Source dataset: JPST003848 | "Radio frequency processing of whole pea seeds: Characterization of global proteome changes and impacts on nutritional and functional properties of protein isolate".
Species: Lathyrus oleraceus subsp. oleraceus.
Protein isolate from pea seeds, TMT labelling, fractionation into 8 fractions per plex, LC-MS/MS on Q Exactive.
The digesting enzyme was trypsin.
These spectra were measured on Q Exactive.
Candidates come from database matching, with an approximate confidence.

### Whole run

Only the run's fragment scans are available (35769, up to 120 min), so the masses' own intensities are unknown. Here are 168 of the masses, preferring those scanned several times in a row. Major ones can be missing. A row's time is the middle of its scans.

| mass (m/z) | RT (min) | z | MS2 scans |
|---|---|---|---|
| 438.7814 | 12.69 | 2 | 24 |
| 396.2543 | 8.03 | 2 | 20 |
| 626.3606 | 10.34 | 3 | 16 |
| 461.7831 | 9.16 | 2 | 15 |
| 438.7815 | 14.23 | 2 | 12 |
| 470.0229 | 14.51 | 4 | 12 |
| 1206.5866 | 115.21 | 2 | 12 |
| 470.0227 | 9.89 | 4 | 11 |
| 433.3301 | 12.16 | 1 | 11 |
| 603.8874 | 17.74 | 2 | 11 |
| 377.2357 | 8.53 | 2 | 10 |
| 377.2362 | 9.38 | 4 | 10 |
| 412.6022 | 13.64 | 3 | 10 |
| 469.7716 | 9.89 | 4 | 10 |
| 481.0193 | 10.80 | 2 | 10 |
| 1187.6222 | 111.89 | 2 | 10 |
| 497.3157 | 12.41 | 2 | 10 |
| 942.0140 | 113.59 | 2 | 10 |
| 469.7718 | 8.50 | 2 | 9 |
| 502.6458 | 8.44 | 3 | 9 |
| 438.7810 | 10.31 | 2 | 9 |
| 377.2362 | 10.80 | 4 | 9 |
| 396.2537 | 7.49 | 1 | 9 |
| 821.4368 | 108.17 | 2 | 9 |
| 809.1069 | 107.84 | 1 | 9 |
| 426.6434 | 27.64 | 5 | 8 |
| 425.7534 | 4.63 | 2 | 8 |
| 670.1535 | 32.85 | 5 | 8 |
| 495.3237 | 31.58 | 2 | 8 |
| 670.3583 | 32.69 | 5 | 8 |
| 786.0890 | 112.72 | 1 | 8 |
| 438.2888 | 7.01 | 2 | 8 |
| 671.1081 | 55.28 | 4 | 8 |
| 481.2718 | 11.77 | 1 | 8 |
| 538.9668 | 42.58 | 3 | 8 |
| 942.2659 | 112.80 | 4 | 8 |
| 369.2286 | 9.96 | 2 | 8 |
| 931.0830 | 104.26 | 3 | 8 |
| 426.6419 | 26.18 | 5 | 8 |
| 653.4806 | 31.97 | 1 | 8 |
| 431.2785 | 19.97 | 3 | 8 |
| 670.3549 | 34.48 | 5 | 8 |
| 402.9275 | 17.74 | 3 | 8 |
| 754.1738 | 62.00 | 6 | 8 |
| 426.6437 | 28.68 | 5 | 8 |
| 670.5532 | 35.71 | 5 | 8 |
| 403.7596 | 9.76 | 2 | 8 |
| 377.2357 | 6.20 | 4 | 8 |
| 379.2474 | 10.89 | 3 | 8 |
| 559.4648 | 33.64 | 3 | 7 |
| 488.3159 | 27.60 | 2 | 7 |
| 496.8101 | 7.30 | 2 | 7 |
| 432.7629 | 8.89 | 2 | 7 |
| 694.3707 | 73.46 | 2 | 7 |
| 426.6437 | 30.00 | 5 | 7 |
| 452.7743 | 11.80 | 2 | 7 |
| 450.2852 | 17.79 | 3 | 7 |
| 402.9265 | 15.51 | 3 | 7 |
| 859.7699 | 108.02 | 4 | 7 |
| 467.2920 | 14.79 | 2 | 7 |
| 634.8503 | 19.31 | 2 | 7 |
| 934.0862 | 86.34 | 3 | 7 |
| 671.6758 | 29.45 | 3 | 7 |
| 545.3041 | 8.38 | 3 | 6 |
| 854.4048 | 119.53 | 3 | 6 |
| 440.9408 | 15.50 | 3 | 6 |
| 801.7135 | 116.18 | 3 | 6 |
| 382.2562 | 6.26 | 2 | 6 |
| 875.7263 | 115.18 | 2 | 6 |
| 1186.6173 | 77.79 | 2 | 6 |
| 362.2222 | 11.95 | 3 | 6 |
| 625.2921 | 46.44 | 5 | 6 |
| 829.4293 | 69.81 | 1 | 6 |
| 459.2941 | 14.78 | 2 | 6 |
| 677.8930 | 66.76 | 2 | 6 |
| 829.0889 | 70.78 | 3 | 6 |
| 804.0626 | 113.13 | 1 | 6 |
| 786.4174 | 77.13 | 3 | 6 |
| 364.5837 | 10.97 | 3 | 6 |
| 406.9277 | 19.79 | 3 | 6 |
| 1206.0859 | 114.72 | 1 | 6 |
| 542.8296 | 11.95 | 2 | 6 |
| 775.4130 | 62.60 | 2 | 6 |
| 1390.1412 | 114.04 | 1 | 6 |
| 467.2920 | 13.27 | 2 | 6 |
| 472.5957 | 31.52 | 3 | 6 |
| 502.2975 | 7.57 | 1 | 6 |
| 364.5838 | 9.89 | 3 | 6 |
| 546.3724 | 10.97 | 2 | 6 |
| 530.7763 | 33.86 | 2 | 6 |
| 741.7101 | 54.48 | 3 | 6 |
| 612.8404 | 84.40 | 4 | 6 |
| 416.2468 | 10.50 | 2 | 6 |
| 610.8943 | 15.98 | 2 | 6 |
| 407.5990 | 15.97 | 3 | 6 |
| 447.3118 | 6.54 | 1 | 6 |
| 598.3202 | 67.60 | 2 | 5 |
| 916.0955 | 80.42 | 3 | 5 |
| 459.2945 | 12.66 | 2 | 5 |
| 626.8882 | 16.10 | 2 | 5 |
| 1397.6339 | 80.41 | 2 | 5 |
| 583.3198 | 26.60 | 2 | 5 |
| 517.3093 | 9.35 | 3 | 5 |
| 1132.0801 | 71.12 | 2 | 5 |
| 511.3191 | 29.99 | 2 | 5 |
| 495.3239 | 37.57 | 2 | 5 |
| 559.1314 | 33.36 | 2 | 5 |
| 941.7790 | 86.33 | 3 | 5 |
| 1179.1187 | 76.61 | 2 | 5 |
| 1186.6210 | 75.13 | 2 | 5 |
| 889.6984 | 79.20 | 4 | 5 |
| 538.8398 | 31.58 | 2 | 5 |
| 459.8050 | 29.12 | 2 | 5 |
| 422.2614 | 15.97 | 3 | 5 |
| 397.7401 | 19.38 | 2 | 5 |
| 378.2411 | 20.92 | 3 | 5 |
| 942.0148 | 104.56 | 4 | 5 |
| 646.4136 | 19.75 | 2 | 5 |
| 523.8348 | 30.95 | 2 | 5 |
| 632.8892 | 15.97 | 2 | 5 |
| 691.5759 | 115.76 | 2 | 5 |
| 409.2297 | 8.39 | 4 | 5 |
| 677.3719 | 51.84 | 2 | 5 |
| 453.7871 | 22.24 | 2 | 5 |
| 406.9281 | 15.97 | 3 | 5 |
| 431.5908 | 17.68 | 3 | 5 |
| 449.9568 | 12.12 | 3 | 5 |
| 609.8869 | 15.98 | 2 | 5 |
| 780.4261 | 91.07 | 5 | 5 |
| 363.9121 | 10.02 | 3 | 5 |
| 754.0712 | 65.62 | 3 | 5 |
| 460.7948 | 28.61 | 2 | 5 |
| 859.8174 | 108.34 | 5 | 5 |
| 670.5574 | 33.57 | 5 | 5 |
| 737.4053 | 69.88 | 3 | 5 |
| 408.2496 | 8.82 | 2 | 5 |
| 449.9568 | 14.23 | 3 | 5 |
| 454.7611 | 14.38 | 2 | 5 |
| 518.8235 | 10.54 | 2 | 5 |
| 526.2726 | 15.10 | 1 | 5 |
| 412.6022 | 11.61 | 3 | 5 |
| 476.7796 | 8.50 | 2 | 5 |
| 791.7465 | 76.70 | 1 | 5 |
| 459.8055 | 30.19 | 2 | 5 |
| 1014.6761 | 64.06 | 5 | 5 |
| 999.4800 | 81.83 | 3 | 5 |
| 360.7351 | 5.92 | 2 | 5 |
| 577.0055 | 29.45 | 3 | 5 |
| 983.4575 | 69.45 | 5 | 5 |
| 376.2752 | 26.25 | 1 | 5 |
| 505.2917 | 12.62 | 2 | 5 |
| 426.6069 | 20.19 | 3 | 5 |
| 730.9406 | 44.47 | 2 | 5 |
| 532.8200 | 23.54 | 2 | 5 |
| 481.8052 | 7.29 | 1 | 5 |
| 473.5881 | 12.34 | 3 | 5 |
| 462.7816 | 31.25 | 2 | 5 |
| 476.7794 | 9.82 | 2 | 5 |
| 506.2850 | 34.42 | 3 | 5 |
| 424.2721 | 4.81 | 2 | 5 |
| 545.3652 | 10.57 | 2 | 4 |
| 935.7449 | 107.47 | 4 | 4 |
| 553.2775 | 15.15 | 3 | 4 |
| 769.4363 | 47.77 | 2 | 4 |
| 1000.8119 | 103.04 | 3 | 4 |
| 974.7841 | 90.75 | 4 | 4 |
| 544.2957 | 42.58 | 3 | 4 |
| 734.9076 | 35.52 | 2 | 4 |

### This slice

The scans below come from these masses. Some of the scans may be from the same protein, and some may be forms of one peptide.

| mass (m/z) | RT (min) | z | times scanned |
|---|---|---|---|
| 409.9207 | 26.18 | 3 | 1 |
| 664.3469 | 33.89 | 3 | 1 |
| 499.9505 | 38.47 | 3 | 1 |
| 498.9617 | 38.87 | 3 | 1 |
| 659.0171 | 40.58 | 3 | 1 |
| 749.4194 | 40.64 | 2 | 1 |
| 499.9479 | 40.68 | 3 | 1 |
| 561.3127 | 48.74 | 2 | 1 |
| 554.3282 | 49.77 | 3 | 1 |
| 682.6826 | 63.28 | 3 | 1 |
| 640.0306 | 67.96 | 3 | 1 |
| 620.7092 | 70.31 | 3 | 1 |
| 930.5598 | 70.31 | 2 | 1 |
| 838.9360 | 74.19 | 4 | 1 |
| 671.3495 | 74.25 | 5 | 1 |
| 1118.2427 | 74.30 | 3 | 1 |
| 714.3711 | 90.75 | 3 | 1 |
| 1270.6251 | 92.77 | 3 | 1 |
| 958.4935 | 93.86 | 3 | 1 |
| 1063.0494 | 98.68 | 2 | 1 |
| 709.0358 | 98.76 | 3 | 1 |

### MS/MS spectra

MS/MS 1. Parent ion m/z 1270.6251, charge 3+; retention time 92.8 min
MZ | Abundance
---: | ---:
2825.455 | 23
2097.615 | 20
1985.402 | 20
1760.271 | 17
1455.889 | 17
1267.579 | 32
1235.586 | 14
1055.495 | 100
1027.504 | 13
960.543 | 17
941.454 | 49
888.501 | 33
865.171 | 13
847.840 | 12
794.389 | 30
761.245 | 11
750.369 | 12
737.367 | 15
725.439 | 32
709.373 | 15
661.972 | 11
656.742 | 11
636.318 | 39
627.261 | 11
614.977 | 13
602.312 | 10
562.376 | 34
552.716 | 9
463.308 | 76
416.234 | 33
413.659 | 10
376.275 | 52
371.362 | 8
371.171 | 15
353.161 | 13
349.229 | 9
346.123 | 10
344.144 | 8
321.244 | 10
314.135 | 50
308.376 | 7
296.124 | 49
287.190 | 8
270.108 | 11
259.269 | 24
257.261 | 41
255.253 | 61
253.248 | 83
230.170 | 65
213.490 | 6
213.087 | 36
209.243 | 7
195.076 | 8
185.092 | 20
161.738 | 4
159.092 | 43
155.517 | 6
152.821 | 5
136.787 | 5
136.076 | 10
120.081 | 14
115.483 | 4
Match: (+229.16)-GEYGTGFNPDTPDTLPSWLTEDDLAYYVSK(+229.16) (90%)
From: soluble epoxide hydrolase (KIW84_030585, A0A9D5AWE8)
Labelled peaks: 1055.50 (b8) | 463.31 (y2) | 230.17 (tag ion) | 376.28 (y1) | 314.14 (PDT internal) | 941.45 (b7) | 296.12 (PDT-H2O internal) | 159.09 (immonium W) | 636.32 (b4) | 213.09 (PD internal) | 562.38 (y3) | 888.50 (y5) | 416.23 (b2) | 1267.58 (b10) | 725.44 (y4) | 794.39 (b6) | 185.09 (PS internal) | 709.37 (a5) | 371.17 (PSW internal) | 737.37 (b5) | 120.08 (immonium F) | 1027.50 (a8) | 353.16 (PSW-H2O internal) | 627.26 (PDTPDT internal) | 346.12 (TED internal) | 136.08 (immonium Y) | 287.19 (b1) | 344.14 (DDL internal)

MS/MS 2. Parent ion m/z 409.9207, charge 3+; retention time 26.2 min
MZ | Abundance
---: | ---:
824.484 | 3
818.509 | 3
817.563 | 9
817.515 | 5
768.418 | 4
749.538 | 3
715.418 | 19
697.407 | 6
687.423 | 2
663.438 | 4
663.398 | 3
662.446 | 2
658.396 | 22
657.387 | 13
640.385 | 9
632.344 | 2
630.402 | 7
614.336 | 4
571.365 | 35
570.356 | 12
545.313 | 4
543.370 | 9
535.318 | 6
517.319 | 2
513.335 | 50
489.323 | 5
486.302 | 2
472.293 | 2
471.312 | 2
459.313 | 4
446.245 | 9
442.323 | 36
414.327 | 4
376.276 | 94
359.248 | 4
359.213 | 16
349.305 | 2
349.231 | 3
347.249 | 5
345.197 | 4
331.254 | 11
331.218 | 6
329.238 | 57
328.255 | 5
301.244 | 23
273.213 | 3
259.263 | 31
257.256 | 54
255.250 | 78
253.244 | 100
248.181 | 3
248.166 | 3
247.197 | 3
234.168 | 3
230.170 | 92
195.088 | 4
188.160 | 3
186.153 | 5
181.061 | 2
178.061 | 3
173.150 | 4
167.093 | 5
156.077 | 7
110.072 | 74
Match: (+229.16)-VLESGHK(+229.16) (99%)
From: Enoyl reductase (ER) domain-containing protein (KIW84_046206, A0A9D4XLA9)
Labelled peaks: 376.28 (y1) | 230.17 (tag ion) | 110.07 (immonium H) | 329.24 (b1) | 513.34 (y2) | 442.32 (b2) | 571.37 (b3) | 301.24 (a1) | 658.40 (b4) | 715.42 (b5) | 657.39 (y4) | 570.36 (y3) | 543.37 (a3) | 640.39 (b4-H2O) | 630.40 (a4) | 697.41 (b5-H2O) | 167.09 (GH-CO internal) | 414.33 (a2) | 195.09 (GH internal) | 768.42 (y5-H2O) | 359.25 (y1-NH3) | 687.42 (a5)

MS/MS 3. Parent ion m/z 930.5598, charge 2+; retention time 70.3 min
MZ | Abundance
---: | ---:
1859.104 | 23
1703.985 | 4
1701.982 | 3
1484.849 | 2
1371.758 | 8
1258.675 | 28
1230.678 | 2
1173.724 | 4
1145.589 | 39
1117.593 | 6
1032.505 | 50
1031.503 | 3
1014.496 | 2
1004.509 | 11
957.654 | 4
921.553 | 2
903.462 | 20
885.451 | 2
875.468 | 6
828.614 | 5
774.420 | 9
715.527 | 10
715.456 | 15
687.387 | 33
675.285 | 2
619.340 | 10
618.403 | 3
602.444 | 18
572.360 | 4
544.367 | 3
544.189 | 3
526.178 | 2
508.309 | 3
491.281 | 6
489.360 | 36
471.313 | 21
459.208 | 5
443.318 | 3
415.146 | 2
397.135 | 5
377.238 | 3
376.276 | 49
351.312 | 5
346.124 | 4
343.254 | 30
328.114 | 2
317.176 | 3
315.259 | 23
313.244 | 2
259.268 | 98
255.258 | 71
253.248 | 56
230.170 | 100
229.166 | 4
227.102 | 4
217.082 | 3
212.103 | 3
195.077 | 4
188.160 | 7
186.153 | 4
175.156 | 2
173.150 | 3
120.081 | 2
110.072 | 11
Match: (+229.16)-IQTDSEELLIIK(+229.16) (99%)
From: Protein CutA, chloroplastic (KIW84_051568, A0A9D4WMZ9)
Labelled peaks: 230.17 (tag ion) | 1032.51 (b7) | 376.28 (y1) | 1145.59 (b8) | 489.36 (y2) | 687.39 (b4) | 343.25 (b1) | 1258.68 (b9) | 315.26 (a1) | 471.31 (b2) | 903.46 (b6) | 602.44 (y3) | 1004.51 (a7) | 715.53 (y4) | 774.42 (b5) | 1371.76 (b10) | 1117.59 (a8) | 875.47 (a6) | 828.61 (y5) | 459.21 (SEEL internal) | 346.12 (SEE internal) | 1173.72 (y8) | 572.36 (b3) | 957.65 (y6) | 443.32 (a2) | 217.08 (TD internal) | 544.37 (a3) | 1230.68 (a9) | 885.45 (b6-H2O) | 1014.50 (b7-H2O) | 1484.85 (b11) | 328.11 (SEE-H2O internal) | 921.55 (precursor-H2O²⁺)

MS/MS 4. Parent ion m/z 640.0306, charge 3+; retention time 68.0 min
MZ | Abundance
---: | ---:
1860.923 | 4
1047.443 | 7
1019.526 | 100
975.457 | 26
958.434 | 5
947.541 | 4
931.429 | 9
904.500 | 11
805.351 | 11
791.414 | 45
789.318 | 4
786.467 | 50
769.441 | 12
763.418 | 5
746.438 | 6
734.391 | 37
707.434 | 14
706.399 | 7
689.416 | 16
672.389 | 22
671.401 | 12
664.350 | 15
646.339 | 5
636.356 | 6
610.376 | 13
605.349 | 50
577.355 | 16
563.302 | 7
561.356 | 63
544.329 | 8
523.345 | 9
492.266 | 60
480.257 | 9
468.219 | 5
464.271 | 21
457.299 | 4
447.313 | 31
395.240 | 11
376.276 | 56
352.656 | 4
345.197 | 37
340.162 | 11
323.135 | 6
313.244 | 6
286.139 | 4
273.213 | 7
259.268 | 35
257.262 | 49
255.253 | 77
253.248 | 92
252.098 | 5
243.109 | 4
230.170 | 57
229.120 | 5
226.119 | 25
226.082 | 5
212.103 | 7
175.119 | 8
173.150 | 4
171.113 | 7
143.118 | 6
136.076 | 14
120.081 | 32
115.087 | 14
Match: (+229.16)-DFIEGLDIPQNAK(+229.16) (99%)
From: Adenylosuccinate lyase (KIW84_062847, A0A9D5A6E1)
Labelled peaks: 1019.53 (b7) | 561.36 (y3) | 492.27 (b2) | 230.17 (tag ion) | 376.28 (y1) | 605.35 (b3) | 786.47 (y5) | 791.41 (b5) | 734.39 (b4) | 345.20 (b1) | 120.08 (immonium F) | 447.31 (y2) | 226.12 (PQ internal) | 672.39 (y4-NH3) | 464.27 (a2) | 577.36 (a3) | 689.42 (y4) | 769.44 (y5-NH3) | 671.40 (y4-H2O) | 340.16 (PQN internal) | 904.50 (b6) | 544.33 (y3-NH3) | 171.11 (GL internal) | 706.40 (a4) | 143.12 (GL-CO internal) | 229.12 (LD internal) | 763.42 (a5) | 243.11 (QN internal) | 286.14 (GLD internal)

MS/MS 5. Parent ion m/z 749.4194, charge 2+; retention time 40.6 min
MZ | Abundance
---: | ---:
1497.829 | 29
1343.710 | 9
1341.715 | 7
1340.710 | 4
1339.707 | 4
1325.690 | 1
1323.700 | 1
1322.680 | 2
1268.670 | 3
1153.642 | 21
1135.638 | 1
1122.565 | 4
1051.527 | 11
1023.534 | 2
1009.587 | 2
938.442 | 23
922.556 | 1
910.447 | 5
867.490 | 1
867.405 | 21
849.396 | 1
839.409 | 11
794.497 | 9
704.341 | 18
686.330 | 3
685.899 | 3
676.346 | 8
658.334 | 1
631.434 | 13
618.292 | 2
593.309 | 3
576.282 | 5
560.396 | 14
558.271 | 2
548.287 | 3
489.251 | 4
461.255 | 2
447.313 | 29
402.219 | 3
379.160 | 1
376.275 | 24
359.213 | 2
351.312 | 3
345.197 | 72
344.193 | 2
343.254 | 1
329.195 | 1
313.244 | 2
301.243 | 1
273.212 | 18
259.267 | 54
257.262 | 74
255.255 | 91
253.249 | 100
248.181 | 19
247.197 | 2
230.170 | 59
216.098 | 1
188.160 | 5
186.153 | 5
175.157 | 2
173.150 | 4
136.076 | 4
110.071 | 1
Match: (+229.16)-N(+0.98)GSSQYAIAK(+229.16) (99%)
From: Histone H1 (P08283)
Labelled peaks: 345.20 (b1) | 230.17 (tag ion) | 447.31 (y2) | 1497.83 (precursor) | 376.28 (y1) | 938.44 (b7) | 867.41 (b6) | 1153.64 (y9) | 704.34 (b5) | 560.40 (y3) | 631.43 (y4) | 839.41 (a6) | 1051.53 (b8) | 794.50 (y5) | 676.35 (a5) | 910.45 (a7) | 576.28 (b4) | 136.08 (immonium Y) | 1122.57 (b9) | 489.25 (b3) | 548.29 (a4) | 402.22 (b2) | 686.33 (b5-H2O) | 461.26 (a3) | 1009.59 (y7) | 1023.53 (a8) | 558.27 (b4-H2O) | 849.40 (b6-H2O) | 1135.64 (y9-H2O) | 922.56 (y6) | 379.16 (SQY internal)

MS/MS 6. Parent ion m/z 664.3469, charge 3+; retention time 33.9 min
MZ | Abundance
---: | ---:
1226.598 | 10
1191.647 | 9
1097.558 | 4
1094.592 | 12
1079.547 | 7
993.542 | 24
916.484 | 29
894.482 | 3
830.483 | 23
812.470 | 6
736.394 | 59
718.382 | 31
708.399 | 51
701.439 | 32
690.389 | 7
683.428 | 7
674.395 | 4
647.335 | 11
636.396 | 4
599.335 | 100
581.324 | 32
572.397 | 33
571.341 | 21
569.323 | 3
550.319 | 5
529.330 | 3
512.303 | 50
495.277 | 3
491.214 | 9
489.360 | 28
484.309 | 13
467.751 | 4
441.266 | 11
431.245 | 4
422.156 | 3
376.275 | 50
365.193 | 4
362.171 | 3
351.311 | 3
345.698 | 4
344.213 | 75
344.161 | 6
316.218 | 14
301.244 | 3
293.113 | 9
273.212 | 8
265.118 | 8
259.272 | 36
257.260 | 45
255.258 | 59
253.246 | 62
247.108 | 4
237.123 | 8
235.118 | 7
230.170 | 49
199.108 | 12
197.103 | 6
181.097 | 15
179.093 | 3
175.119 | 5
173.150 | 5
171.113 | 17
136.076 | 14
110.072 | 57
Match: (+229.16)-NPASHPTYEEM(+15.99)IK(+229.16) (99%)
From: Histone H1 (P08283)
Labelled peaks: 599.34 (b4) | 344.21 (b1) | 736.39 (b5) | 110.07 (immonium H) | 708.40 (a5) | 376.28 (y1) | 512.30 (b3) | 230.17 (tag ion) | 572.40 (y3-CH4SO) | 701.44 (y4-CH4SO) | 581.32 (b4-H2O) | 718.38 (b5-H2O) | 916.48 (b7-H2O) | 489.36 (y2) | 993.54 (y6-CH4SO) | 830.48 (y5-CH4SO) | 571.34 (a4) | 171.11 (PT-CO internal) | 181.10 (PT-H2O internal) | 136.08 (immonium Y) | 316.22 (a1) | 484.31 (a3) | 1094.59 (y7-CH4SO) | 199.11 (PT internal) | 441.27 (b2) | 1226.60 (b9) | 1191.65 (y8-CH4SO) | 293.11 (YE internal) | 491.21 (PTYE internal) | 265.12 (TY internal) | 237.12 (TY-CO internal) | 1079.55 (b8-H2O) | 235.12 (HP internal) | 344.16 (PTY-H2O internal) | 247.11 (TY-H2O internal) | 1097.56 (b8) | 636.40 (y3) | 467.75 (b7²⁺) | 894.48 (y5) | 495.28 (b3-NH3) | 362.17 (PTY internal) | 422.16 (YEE internal)

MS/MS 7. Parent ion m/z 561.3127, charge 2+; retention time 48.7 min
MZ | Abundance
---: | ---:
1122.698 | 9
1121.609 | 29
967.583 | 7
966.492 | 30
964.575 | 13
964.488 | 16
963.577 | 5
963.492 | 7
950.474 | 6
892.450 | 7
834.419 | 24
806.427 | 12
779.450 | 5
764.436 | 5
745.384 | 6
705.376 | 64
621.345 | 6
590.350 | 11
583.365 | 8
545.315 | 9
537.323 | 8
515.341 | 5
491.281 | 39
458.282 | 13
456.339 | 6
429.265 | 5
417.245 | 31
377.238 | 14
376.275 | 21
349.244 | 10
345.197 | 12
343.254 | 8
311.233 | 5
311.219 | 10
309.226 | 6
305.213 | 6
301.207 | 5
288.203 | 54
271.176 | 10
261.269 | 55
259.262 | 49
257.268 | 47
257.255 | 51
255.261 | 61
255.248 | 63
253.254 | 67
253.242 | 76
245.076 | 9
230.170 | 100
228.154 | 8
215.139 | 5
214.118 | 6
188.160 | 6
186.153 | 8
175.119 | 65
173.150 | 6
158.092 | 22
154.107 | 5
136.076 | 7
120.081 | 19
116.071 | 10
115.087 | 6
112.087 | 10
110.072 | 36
Match: (+229.16)-FNVDELR (50%); alternatively (+229.16)-FNVDEIR (50%)
From: SAP domain-containing protein (KIW84_052658, A0A9D4WN83)
Labelled peaks (top candidate): 230.17 (tag ion) | 175.12 (y1) | 705.38 (b4) | 288.20 (y2) | 491.28 (b2) | 417.25 (y3) | 1121.61 (precursor) | 834.42 (b5) | 158.09 (y1-NH3) | 120.08 (immonium F) | 377.24 (b1) | 806.43 (a5) | 590.35 (b3) | 349.24 (a1) | 112.09 (immonium R-NH3) | 271.18 (y2-NH3) | 745.38 (y6)

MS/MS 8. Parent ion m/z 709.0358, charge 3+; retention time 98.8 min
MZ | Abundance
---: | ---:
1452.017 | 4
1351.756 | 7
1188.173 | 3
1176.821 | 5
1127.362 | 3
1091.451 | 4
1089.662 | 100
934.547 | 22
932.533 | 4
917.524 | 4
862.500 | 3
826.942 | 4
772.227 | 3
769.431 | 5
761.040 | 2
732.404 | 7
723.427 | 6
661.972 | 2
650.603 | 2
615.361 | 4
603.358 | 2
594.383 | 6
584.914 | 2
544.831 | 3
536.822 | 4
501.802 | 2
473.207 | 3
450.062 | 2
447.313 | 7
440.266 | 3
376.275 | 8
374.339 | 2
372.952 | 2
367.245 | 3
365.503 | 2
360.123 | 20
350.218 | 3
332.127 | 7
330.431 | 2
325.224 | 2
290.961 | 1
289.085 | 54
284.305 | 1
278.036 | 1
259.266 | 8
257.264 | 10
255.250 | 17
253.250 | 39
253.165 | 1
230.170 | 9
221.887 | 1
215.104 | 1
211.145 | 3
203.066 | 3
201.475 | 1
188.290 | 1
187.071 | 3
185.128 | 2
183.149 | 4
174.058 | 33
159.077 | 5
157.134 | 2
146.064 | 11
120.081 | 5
Match: (+42.01)-MDAIDSVFDPLREFAK(+229.16) (99%)
From: Protein transport protein Sec61 subunit gamma (KIW84_040530, A0A9D5AIP6)
Labelled peaks: 1089.66 (y7) | 289.09 (b2) | 174.06 (b1) | 360.12 (b3) | 146.06 (a1) | 230.17 (tag ion) | 376.28 (y1) | 1351.76 (y9) | 332.13 (a3) | 447.31 (y2) | 723.43 (y4) | 594.38 (y3) | 769.43 (y11²⁺) | 159.08 (DA-CO internal) | 120.08 (immonium F) | 183.15 (PL-CO internal) | 826.94 (y12²⁺) | 536.82 (y7-NH3²⁺) | 862.50 (y5-NH3) | 473.21 (b4) | 211.15 (PL internal) | 367.25 (PLR internal) | 440.27 (y5²⁺) | 203.07 (DS internal) | 187.07 (DA internal) | 157.13 (AI-CO internal) | 185.13 (AI internal)

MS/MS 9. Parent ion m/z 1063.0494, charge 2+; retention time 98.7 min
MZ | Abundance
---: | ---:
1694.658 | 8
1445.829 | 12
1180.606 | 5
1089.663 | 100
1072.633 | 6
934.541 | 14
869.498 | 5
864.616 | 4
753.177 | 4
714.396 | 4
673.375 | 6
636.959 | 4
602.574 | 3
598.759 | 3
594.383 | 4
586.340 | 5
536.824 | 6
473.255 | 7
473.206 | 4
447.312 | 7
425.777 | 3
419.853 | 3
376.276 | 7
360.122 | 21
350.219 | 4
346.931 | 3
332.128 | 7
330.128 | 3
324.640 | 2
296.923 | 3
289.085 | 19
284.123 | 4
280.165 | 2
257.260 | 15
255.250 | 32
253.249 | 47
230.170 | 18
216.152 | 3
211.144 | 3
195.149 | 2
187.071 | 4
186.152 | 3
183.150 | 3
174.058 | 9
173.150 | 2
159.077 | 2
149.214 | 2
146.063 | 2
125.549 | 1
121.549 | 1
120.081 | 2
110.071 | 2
Same neutral mass as scan 8, in a different charge state and at about the same time. Shared peaks include scan 8's b1, b2, b3, b4, y1, y2, y3 and y7.
Match: (+42.01)-MDAIDSVFDPLREFAK(+229.16) (99%)
From: Protein transport protein Sec61 subunit gamma (KIW84_040530, A0A9D5AIP6)
Labelled peaks: 1089.66 (y7) | 360.12 (b3) | 289.09 (b2) | 230.17 (tag ion) | 174.06 (b1) | 332.13 (a3) | 376.28 (y1) | 447.31 (y2) | 1072.63 (y7-NH3) | 473.21 (b4) | 714.40 (PLREFA internal) | 594.38 (y3) | 187.07 (DA internal) | 211.14 (PL internal) | 183.15 (PL-CO internal) | 146.06 (a1) | 159.08 (DA-CO internal) | 120.08 (immonium F)

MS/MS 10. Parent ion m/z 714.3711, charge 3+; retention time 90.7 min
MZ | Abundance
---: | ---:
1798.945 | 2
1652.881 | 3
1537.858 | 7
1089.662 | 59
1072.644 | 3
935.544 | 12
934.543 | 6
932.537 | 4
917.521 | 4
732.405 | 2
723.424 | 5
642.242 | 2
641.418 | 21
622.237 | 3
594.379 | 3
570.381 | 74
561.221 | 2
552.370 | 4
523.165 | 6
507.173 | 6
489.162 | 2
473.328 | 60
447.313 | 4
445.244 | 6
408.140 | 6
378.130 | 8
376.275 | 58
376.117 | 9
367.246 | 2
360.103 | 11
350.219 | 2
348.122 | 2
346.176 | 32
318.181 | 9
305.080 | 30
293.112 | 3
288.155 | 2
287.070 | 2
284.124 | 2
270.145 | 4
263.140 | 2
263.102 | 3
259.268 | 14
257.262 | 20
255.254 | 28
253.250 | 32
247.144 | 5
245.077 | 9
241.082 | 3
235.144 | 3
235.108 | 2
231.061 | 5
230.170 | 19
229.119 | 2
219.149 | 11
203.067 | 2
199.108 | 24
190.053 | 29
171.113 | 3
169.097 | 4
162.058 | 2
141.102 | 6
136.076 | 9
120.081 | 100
Relative to scan 8, this peptide measures about 16.01 Da heavier. The peaks in common include that scan's y1, y2, y3, y4 and y7.
Match: (+42.01)-M(+15.99)DAIDSVFDPLREFAK(+229.16) (90%)
From: Protein transport protein Sec61 subunit gamma (KIW84_040530, A0A9D5AIP6)
Labelled peaks: 120.08 (immonium F) | 1089.66 (y7) | 376.28 (y1) | 305.08 (b2) | 190.05 (b1) | 230.17 (tag ion) | 376.12 (b3) | 1537.86 (y11) | 723.42 (y4) | 447.31 (y2) | 594.38 (y3) | 1652.88 (y12) | 1072.64 (y7-NH3) | 241.08 (b2-CH4SO) | 367.25 (PLR internal) | 162.06 (a1) | 348.12 (a3) | 287.07 (b2-H2O)

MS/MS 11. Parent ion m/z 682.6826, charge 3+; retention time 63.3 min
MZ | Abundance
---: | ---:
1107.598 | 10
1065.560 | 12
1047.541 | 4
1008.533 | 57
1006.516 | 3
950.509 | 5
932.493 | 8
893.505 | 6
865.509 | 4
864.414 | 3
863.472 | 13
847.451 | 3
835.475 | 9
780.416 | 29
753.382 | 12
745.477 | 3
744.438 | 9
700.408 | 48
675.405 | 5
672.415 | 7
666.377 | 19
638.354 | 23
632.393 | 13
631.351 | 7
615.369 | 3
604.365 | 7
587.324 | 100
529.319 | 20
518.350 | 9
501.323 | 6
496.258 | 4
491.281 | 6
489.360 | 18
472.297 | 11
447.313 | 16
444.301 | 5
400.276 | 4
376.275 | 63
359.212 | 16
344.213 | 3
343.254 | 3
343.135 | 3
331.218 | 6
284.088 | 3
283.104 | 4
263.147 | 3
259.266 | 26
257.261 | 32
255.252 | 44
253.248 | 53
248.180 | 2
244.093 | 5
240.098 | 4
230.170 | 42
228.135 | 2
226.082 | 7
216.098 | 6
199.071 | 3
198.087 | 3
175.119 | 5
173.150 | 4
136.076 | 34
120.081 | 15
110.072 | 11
Match: [+229.1629]-EIDLYSTNQDC[+45.9877]IK[+229.1629] (90%)
From: Ras- protein rabc1 (KIW84_061139, A0A9D4W255)
Labelled peaks: 587.32 (b3) | 376.28 (y1) | 700.41 (b4) | 230.17 (tag ion) | 136.08 (immonium Y) | 638.35 (y3) | 489.36 (y2) | 359.21 (b1) | 863.47 (b5) | 753.38 (y4) | 472.30 (b2) | 835.48 (a5) | 932.49 (b6-H2O) | 672.42 (a4) | 331.22 (a1) | 950.51 (b6) | 444.30 (a2) | 864.41 (y5-NH3)

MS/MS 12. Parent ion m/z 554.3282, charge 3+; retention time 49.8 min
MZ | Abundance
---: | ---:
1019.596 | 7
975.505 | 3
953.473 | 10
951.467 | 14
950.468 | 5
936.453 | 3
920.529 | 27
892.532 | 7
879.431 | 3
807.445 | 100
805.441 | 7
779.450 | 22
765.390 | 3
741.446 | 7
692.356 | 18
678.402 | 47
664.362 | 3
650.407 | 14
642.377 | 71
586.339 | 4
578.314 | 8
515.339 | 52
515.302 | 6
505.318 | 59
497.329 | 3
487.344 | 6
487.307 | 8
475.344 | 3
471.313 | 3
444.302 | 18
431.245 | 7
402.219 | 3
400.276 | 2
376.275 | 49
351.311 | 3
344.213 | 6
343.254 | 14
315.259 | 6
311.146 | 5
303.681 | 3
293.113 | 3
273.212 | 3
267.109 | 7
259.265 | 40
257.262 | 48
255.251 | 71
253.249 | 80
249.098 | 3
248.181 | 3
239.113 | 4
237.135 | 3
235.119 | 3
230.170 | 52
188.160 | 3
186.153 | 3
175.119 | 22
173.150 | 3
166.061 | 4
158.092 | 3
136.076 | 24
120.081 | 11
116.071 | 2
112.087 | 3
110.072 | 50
Match: (+229.16)-LTAYELVHEK(+229.16) (99%)
From: Methylthioribose-1-phosphate isomerase (KIW84_013725, A0A9D5BKZ2)
Labelled peaks: 807.45 (b5) | 642.38 (y3) | 505.32 (y2) | 230.17 (tag ion) | 515.34 (b3) | 110.07 (immonium H) | 376.28 (y1) | 678.40 (b4) | 920.53 (b6) | 136.08 (immonium Y) | 779.45 (a5) | 444.30 (b2) | 650.41 (a4) | 343.25 (b1) | 487.31 (y2-H2O) | 1019.60 (b7) | 267.11 (HE internal) | 892.53 (a6) | 741.45 (y4) | 487.34 (a3) | 315.26 (a1) | 239.11 (HE-CO internal) | 497.33 (b3-H2O) | 237.14 (VH internal) | 249.10 (HE-H2O internal) | 293.11 (YE internal)

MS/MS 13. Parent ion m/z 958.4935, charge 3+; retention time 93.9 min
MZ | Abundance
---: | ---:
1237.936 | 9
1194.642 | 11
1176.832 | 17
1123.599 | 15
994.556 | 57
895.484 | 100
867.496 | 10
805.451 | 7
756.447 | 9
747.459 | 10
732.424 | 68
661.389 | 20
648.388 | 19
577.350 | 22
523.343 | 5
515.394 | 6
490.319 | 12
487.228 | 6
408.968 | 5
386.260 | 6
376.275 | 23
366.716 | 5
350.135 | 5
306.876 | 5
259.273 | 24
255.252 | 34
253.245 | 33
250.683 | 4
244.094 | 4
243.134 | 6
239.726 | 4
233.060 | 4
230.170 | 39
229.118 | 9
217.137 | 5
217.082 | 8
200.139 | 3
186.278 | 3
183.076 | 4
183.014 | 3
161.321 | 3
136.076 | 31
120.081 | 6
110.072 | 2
Match: (+229.16)-GVFQAYVEASEIMLEDDVASNK(+229.16) (99%)
From: Methylthioribose-1-phosphate isomerase (KIW84_013725, A0A9D5BKZ2)
Labelled peaks: 895.48 (b6) | 732.42 (b5) | 994.56 (b7) | 230.17 (tag ion) | 136.08 (immonium Y) | 376.28 (y1) | 577.35 (y3) | 661.39 (b4) | 648.39 (y4) | 1123.60 (b8) | 490.32 (y2) | 1194.64 (b9) | 747.46 (y5) | 867.50 (a6) | 229.12 (VE internal) | 217.08 (SE internal) | 386.26 (b2) | 120.08 (immonium F) | 243.13 (EI internal)

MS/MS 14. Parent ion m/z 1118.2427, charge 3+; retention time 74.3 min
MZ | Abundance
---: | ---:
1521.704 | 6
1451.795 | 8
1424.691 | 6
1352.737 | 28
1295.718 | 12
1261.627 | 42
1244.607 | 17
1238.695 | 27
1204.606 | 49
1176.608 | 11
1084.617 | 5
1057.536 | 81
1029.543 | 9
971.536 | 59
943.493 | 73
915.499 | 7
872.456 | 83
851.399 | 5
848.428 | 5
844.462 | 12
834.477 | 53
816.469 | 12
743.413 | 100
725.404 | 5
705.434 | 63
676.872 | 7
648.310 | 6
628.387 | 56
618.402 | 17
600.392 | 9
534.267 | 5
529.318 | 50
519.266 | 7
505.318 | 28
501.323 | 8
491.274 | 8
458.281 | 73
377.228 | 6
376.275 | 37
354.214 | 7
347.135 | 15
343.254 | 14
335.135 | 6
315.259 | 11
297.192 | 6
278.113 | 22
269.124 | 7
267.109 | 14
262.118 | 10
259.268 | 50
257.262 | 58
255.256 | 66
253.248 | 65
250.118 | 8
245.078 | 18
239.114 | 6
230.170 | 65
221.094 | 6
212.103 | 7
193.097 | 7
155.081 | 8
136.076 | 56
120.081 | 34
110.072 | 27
Match: (+229.16)-LDAVDEANFGYNYSLVGGPGLHESLEK(+229.16) (99%)
From: ABA-responsive protein ABR17 (Q06931)
Labelled peaks: 743.41 (b5) | 872.46 (b6) | 1057.54 (b8) | 943.49 (b7) | 458.28 (b2) | 230.17 (tag ion) | 705.43 (y4) | 971.54 (y6) | 628.39 (b4) | 136.08 (immonium Y) | 834.48 (y5) | 529.32 (b3) | 1204.61 (b9) | 1261.63 (b10) | 376.28 (y1) | 120.08 (immonium F) | 505.32 (y2) | 1352.74 (y11) | 1238.70 (y9) | 110.07 (immonium H) | 278.11 (YN internal) | 245.08 (DE internal) | 618.40 (y3) | 1244.61 (b10-NH3) | 343.25 (b1) | 267.11 (HE internal) | 816.47 (y5-H2O) | 1295.72 (y10) | 844.46 (a6) | 315.26 (a1) | 1176.61 (a9) | 262.12 (NF internal) | 600.39 (y3-H2O) | 1029.54 (a8) | 1451.80 (y12) | 501.32 (a3) | 250.12 (YN-CO internal) | 155.08 (GP internal) | 193.10 (GY-CO internal) | 676.87 (y11²⁺) | 915.50 (a7) | 269.12 (GGPG internal) | 212.10 (GGP internal) | 1521.70 (b12-NH3) | 335.14 (GYN internal) | 1424.69 (b11) | 221.09 (GY internal) | 239.11 (HE-CO internal) | 534.27 (PGLHE internal) | 1084.62 (y7) | 725.40 (b5-H2O)

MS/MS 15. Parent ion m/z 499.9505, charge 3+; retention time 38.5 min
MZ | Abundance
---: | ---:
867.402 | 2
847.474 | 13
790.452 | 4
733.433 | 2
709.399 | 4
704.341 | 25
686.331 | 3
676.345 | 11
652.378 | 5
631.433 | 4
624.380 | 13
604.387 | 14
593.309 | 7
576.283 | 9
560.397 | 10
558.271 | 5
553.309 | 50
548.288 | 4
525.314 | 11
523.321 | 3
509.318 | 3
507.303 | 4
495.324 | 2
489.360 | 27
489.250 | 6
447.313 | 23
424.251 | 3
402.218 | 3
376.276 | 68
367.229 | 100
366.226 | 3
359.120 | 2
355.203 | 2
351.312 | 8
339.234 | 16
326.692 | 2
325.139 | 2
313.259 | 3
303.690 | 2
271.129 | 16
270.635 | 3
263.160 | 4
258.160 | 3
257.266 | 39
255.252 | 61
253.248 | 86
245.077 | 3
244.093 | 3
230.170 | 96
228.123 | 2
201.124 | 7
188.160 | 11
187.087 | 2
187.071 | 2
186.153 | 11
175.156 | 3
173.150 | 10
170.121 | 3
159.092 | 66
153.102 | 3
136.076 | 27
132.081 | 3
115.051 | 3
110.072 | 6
The same neutral mass as scan 5, at another charge, but 2 min earlier. The peaks in common include scan 5's b3, b4, b5, b6, y1, y2, y3 and y4.
Match: (+229.16)-N(+0.98)GSSQYAIAK(+229.16) (95%)
From: Histone H1 (P08283)
Labelled peaks: 230.17 (tag ion) | 376.28 (y1) | 136.08 (immonium Y) | 704.34 (b5) | 447.31 (y2) | 676.35 (a5) | 560.40 (y3) | 576.28 (b4) | 489.25 (b3) | 558.27 (b4-H2O) | 548.29 (a4) | 631.43 (y4) | 402.22 (b2) | 686.33 (b5-H2O) | 867.40 (b6)

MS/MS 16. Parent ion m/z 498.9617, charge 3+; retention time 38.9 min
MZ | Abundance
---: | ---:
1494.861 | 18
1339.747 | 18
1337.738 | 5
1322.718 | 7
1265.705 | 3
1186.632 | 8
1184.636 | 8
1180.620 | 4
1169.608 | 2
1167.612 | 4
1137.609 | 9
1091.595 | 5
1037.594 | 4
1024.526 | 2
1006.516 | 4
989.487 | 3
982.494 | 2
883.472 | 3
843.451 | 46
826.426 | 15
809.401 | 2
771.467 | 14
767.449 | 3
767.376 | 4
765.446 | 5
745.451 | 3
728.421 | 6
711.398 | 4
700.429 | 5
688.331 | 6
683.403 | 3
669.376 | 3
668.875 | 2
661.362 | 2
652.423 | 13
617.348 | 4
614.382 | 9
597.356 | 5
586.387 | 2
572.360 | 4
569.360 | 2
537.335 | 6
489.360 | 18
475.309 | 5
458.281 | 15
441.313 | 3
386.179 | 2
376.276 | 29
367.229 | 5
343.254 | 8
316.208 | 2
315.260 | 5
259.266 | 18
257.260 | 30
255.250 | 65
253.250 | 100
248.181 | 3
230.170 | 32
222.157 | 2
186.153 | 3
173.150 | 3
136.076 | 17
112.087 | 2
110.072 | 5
Match: (+229.16)-IDRNDYLK(+229.16) (99%)
From: 60S ribosomal protein L10 (KIW84_021974, A0A9D5B626)
Labelled peaks: 843.45 (b5) | 230.17 (tag ion) | 376.28 (y1) | 1494.86 (precursor) | 489.36 (y2) | 136.08 (immonium Y) | 458.28 (b2) | 826.43 (b5-NH3) | 652.42 (y3) | 614.38 (b3) | 343.25 (b1) | 728.42 (b4) | 597.36 (b3-NH3) | 700.43 (a4) | 315.26 (a1) | 1037.59 (y6) | 711.40 (b4-NH3) | 1006.52 (b6) | 989.49 (b6-NH3) | 767.45 (y4) | 386.18 (DRN internal) | 586.39 (a3) | 112.09 (immonium R-NH3)

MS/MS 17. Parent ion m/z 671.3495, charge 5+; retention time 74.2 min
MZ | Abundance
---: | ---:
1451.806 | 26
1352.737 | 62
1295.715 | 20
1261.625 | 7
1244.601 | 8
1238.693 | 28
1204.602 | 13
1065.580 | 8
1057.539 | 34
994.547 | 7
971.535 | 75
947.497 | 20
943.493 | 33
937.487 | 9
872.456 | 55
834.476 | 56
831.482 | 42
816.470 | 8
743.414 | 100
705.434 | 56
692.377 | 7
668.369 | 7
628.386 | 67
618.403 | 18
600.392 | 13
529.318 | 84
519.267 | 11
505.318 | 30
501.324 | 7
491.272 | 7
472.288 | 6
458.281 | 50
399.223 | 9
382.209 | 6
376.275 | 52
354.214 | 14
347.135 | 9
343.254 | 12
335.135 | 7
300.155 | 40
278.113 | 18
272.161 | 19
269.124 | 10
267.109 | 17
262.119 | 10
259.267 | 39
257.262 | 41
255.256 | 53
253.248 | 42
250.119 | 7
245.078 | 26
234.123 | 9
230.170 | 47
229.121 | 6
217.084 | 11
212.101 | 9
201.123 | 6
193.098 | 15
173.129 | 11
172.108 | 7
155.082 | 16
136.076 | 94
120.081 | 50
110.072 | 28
The same neutral mass as scan 14, at another charge and at about the same time. The peaks in common include scan 14's y3, y4, y5, y6, y9, y10, y11 and y12.
Match: (+229.16)-LDAVDEANFGYNYSLVGGPGLHESLEK(+229.16) (99%)
From: ABA-responsive protein ABR17 (Q06931)
Labelled peaks: 743.41 (b5) | 136.08 (immonium Y) | 529.32 (b3) | 971.54 (y6) | 628.39 (b4) | 1352.74 (y11) | 705.43 (y4) | 834.48 (y5) | 872.46 (b6) | 376.28 (y1) | 120.08 (immonium F) | 458.28 (b2) | 230.17 (tag ion) | 1057.54 (b8) | 943.49 (b7) | 505.32 (y2) | 110.07 (immonium H) | 1238.69 (y9) | 245.08 (DE internal) | 1451.81 (y12) | 1295.72 (y10) | 278.11 (YN internal) | 618.40 (y3) | 267.11 (HE internal) | 155.08 (GP internal) | 1204.60 (b9) | 600.39 (y3-H2O) | 343.25 (b1) | 217.08 (ES internal) | 173.13 (SL-CO internal) | 269.12 (GGPG internal) | 262.12 (NF internal) | 212.10 (GGP internal) | 234.12 (NF-CO internal) | 1244.60 (b10-NH3) | 816.47 (y5-H2O) | 250.12 (YN-CO internal) | 335.14 (GYN internal) | 1261.63 (b10) | 501.32 (a3) | 201.12 (SL internal)

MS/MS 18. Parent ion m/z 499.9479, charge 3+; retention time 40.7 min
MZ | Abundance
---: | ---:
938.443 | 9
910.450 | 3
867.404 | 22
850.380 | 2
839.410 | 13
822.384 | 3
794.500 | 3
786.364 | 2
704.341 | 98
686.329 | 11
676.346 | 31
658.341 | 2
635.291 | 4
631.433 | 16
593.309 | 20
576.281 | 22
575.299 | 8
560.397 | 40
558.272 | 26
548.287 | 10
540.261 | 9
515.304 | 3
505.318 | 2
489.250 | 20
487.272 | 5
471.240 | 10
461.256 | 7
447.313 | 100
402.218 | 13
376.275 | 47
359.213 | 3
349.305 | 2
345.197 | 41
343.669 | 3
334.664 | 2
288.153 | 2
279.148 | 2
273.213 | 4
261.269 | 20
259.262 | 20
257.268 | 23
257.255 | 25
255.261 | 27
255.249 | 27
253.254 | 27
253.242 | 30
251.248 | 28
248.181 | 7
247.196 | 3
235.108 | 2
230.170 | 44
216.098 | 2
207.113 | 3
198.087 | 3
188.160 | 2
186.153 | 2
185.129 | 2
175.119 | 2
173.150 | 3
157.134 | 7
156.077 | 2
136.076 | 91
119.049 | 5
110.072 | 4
Same neutral mass as scan 5, at another charge and at about the same time. Shared peaks include scan 5's b5, b6, b7, y1, y2, y3, y4 and y5.
Match: (+229.16)-N(+0.98)GSSQYAIAK(+229.16) (99%)
From: Histone H1 (P08283)
Labelled peaks: 447.31 (y2) | 704.34 (b5) | 136.08 (immonium Y) | 376.28 (y1) | 230.17 (tag ion) | 345.20 (b1) | 560.40 (y3) | 676.35 (a5) | 558.27 (b4-H2O) | 867.40 (b6) | 576.28 (b4) | 489.25 (b3) | 631.43 (y4) | 402.22 (b2) | 839.41 (a6) | 686.33 (b5-H2O) | 548.29 (a4) | 471.24 (b3-H2O) | 938.44 (b7) | 461.26 (a3) | 157.13 (AI-CO internal) | 910.45 (a7) | 207.11 (YA-CO internal) | 198.09 (SQ-H2O internal) | 794.50 (y5) | 235.11 (YA internal) | 850.38 (b6-NH3) | 185.13 (AI internal) | 216.10 (SQ internal)

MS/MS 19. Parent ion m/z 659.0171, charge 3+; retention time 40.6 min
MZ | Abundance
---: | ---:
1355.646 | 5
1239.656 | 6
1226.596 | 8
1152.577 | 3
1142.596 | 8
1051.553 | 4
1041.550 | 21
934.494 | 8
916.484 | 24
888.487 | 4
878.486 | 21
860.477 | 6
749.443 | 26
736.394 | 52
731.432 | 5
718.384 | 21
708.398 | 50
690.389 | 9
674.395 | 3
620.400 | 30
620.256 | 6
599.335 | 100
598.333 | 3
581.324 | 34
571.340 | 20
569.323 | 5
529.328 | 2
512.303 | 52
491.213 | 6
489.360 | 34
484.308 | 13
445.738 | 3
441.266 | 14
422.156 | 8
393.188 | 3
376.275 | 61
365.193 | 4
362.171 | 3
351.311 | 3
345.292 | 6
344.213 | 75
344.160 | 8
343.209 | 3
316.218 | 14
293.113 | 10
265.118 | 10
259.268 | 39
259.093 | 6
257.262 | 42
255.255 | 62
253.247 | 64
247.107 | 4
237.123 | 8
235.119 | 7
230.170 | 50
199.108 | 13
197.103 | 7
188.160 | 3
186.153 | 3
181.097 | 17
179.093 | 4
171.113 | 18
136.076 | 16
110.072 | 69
Relative to scan 6, this peptide measures about 15.99 Da lighter. The peaks in common include that scan's b1, b2, b3, b4, b5, b9, y1 and y2. Moved by the same mass: that scan's y3 to 620.40, y5 to 878.49.
Match: (+229.16)-NPASHPTYEEMIK(+229.16) (99%)
From: Histone H1 (P08283)
Labelled peaks: 599.34 (b4) | 344.21 (b1) | 110.07 (immonium H) | 376.28 (y1) | 736.39 (b5) | 512.30 (b3) | 708.40 (a5) | 230.17 (tag ion) | 581.32 (b4-H2O) | 489.36 (y2) | 620.40 (y3) | 749.44 (y4) | 916.48 (b7-H2O) | 878.49 (y5) | 718.38 (b5-H2O) | 1041.55 (y6) | 571.34 (a4) | 171.11 (PT-CO internal) | 181.10 (PT-H2O internal) | 136.08 (immonium Y) | 316.22 (a1) | 441.27 (b2) | 484.31 (a3) | 199.11 (PT internal) | 265.12 (TY internal) | 293.11 (YE internal) | 237.12 (TY-CO internal) | 422.16 (YEE internal) | 1142.60 (y7) | 1226.60 (b9) | 934.49 (b7) | 344.16 (PTY-H2O internal) | 235.12 (HP internal) | 1239.66 (y8) | 491.21 (PTYE internal) | 259.09 (EE internal) | 620.26 (PTYEE internal) | 860.48 (y5-H2O) | 731.43 (y4-H2O) | 1355.65 (b10) | 247.11 (TY-H2O internal) | 362.17 (PTY internal) | 393.19 (PASH internal)

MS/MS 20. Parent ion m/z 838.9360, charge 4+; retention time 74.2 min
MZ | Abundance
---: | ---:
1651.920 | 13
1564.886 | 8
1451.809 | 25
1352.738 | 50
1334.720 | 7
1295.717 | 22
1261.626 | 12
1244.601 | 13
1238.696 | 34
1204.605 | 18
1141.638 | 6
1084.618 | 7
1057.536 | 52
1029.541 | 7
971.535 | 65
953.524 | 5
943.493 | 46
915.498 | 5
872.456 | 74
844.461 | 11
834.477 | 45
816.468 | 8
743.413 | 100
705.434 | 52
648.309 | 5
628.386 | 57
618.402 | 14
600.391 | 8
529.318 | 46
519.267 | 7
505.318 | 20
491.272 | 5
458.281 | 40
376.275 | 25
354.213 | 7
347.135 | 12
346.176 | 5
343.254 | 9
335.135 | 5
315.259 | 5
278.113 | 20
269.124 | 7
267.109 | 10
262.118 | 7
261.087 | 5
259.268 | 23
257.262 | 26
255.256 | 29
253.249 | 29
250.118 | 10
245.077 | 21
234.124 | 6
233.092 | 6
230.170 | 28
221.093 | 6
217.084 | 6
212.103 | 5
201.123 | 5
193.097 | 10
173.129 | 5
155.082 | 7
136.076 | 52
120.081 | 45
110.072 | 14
Same neutral mass as scan 17, at another charge and at about the same time. The peaks in common include scan 17's y3, y4, y5, y6, y9, y10, y11 and y12.
Match: (+229.16)-LDAVDEANFGYNYSLVGGPGLHESLEK(+229.16) (99%)
From: ABA-responsive protein ABR17 (Q06931)
Labelled peaks: 743.41 (b5) | 872.46 (b6) | 971.54 (y6) | 628.39 (b4) | 705.43 (y4) | 1057.54 (b8) | 136.08 (immonium Y) | 1352.74 (y11) | 943.49 (b7) | 529.32 (b3) | 120.08 (immonium F) | 834.48 (y5) | 458.28 (b2) | 1238.70 (y9) | 230.17 (tag ion) | 1451.81 (y12) | 376.28 (y1) | 1295.72 (y10) | 245.08 (DE internal) | 505.32 (y2) | 278.11 (YN internal) | 1204.61 (b9) | 618.40 (y3) | 110.07 (immonium H) | 1244.60 (b10-NH3) | 1651.92 (y14) | 1261.63 (b10) | 844.46 (a6) | 267.11 (HE internal) | 193.10 (GY-CO internal) | 250.12 (YN-CO internal) | 343.25 (b1) | 816.47 (y5-H2O) | 1564.89 (y13) | 600.39 (y3-H2O) | 1029.54 (a8) | 1334.72 (y11-H2O) | 155.08 (GP internal) | 262.12 (NF internal) | 1084.62 (y7) | 269.12 (GGPG internal) | 234.12 (NF-CO internal) | 1141.64 (y8) | 217.08 (ES internal) | 221.09 (GY internal) | 315.26 (a1) | 173.13 (SL-CO internal) | 953.52 (y6-H2O) | 915.50 (a7) | 201.12 (SL internal) | 335.14 (GYN internal) | 212.10 (GGP internal)

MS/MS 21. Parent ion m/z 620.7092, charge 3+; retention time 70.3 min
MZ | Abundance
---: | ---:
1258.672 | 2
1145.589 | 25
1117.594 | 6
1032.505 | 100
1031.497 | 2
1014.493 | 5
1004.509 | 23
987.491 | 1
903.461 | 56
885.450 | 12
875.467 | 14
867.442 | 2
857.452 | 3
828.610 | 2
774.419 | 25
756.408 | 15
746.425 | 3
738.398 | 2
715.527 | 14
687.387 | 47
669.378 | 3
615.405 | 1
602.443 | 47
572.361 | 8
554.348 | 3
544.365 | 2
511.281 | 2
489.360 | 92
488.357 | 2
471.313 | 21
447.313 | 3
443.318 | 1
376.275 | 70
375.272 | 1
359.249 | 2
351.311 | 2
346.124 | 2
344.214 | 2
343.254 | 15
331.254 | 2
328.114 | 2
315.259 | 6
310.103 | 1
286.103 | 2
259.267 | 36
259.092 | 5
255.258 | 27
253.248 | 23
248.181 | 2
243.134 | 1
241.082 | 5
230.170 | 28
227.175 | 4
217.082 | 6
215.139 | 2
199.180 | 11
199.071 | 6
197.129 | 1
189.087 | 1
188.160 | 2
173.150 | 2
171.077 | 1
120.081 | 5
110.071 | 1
Same neutral mass as scan 3, at another charge and at about the same time. Recurring here: that scan's b7, b8, b9, y1, y2, y3, y4 and y5.
Match: (+229.16)-IQTDSEELLIIK(+229.16) (99%)
From: Protein CutA, chloroplastic (KIW84_051568, A0A9D4WMZ9)
Labelled peaks: 1032.51 (b7) | 489.36 (y2) | 376.28 (y1) | 903.46 (b6) | 687.39 (b4) | 602.44 (y3) | 230.17 (tag ion) | 774.42 (b5) | 1145.59 (b8) | 1004.51 (a7) | 471.31 (b2) | 343.25 (b1) | 756.41 (b5-H2O) | 875.47 (a6) | 715.53 (y4) | 885.45 (b6-H2O) | 199.18 (LL-CO internal) | 572.36 (b3) | 315.26 (a1) | 199.07 (TD-H2O internal) | 1117.59 (a8) | 217.08 (TD internal) | 1014.49 (b7-H2O) | 259.09 (EE internal) | 241.08 (EE-H2O internal) | 227.18 (LL internal) | 746.43 (a5) | 669.38 (b4-H2O) | 554.35 (b3-H2O) | 1258.67 (b9) | 215.14 (EL-CO internal) | 328.11 (SEE-H2O internal) | 828.61 (y5) | 346.12 (SEE internal) | 544.37 (a3) | 359.25 (y1-NH3) | 443.32 (a2) | 189.09 (TD-CO internal) | 243.13 (EL internal)

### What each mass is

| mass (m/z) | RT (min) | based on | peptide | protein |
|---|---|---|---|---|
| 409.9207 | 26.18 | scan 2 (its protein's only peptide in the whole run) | (+229.16)-VLESGHK(+229.16) | Enoyl reductase (ER) domain-containing protein (A0A9D4XLA9) (rests on one peptide) |
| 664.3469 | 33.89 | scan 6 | (+229.16)-NPASHPTYEEM(+15.99)IK(+229.16) | Histone H1 (P08283) |
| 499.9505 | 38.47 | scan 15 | (+229.16)-N(+0.98)GSSQYAIAK(+229.16) | Histone H1 (P08283) |
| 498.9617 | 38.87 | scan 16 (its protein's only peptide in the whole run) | (+229.16)-IDRNDYLK(+229.16) | 60S ribosomal protein L10 (A0A9D5B626) (rests on one peptide) |
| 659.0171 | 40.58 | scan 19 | (+229.16)-NPASHPTYEEMIK(+229.16) | Histone H1 (P08283) |
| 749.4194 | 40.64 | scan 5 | (+229.16)-N(+0.98)GSSQYAIAK(+229.16) | Histone H1 (P08283) |
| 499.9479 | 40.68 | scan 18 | (+229.16)-N(+0.98)GSSQYAIAK(+229.16) | Histone H1 (P08283) |
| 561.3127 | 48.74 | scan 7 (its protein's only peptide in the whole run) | (+229.16)-FNVDELR (I or L uncertain) | SAP domain-containing protein (A0A9D4WN83) (rests on one peptide) |
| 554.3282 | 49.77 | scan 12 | (+229.16)-LTAYELVHEK(+229.16) | Methylthioribose-1-phosphate isomerase (A0A9D5BKZ2) |
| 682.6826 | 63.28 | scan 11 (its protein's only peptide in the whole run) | [+229.1629]-EIDLYSTNQDC[+45.9877]IK[+229.1629] | Ras- protein rabc1 (A0A9D4W255) (rests on one peptide) |
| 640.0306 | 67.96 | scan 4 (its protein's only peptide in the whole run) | (+229.16)-DFIEGLDIPQNAK(+229.16) | Adenylosuccinate lyase (A0A9D5A6E1) (rests on one peptide) |
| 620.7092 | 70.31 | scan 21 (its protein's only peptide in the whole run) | (+229.16)-IQTDSEELLIIK(+229.16) | Protein CutA, chloroplastic (A0A9D4WMZ9) (rests on one peptide) |
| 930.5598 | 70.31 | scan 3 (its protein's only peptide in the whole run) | (+229.16)-IQTDSEELLIIK(+229.16) | Protein CutA, chloroplastic (A0A9D4WMZ9) (rests on one peptide) |
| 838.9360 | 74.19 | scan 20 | (+229.16)-LDAVDEANFGYNYSLVGGPGLHESLEK(+229.16) | ABA-responsive protein ABR17 (Q06931) |
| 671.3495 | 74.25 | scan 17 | (+229.16)-LDAVDEANFGYNYSLVGGPGLHESLEK(+229.16) | ABA-responsive protein ABR17 (Q06931) |
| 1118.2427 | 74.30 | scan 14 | (+229.16)-LDAVDEANFGYNYSLVGGPGLHESLEK(+229.16) | ABA-responsive protein ABR17 (Q06931) |
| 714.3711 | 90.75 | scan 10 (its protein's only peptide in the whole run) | (+42.01)-M(+15.99)DAIDSVFDPLREFAK(+229.16) | Protein transport protein Sec61 subunit gamma (A0A9D5AIP6) (rests on one peptide) |
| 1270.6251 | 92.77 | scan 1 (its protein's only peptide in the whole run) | (+229.16)-GEYGTGFNPDTPDTLPSWLTEDDLAYYVSK(+229.16) | soluble epoxide hydrolase (A0A9D5AWE8) (rests on one peptide) |
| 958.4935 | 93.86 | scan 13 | (+229.16)-GVFQAYVEASEIMLEDDVASNK(+229.16) | Methylthioribose-1-phosphate isomerase (A0A9D5BKZ2) |
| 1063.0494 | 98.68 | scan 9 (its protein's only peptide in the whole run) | (+42.01)-MDAIDSVFDPLREFAK(+229.16) | Protein transport protein Sec61 subunit gamma (A0A9D5AIP6) (rests on one peptide) |
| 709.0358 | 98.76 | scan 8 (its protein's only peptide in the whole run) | (+42.01)-MDAIDSVFDPLREFAK(+229.16) | Protein transport protein Sec61 subunit gamma (A0A9D5AIP6) (rests on one peptide) |

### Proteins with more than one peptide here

- Scans 5, 6, 15, 18 and 19: 2 peptides of Histone H1 (P08283). These scans cover residues 58-70 and 80-89 of its 265 residues.
- Scans 12 and 13: 2 peptides of Methylthioribose-1-phosphate isomerase (KIW84_013725, A0A9D5BKZ2). These scans cover residues 128-149 and 217-226 of its 615 residues.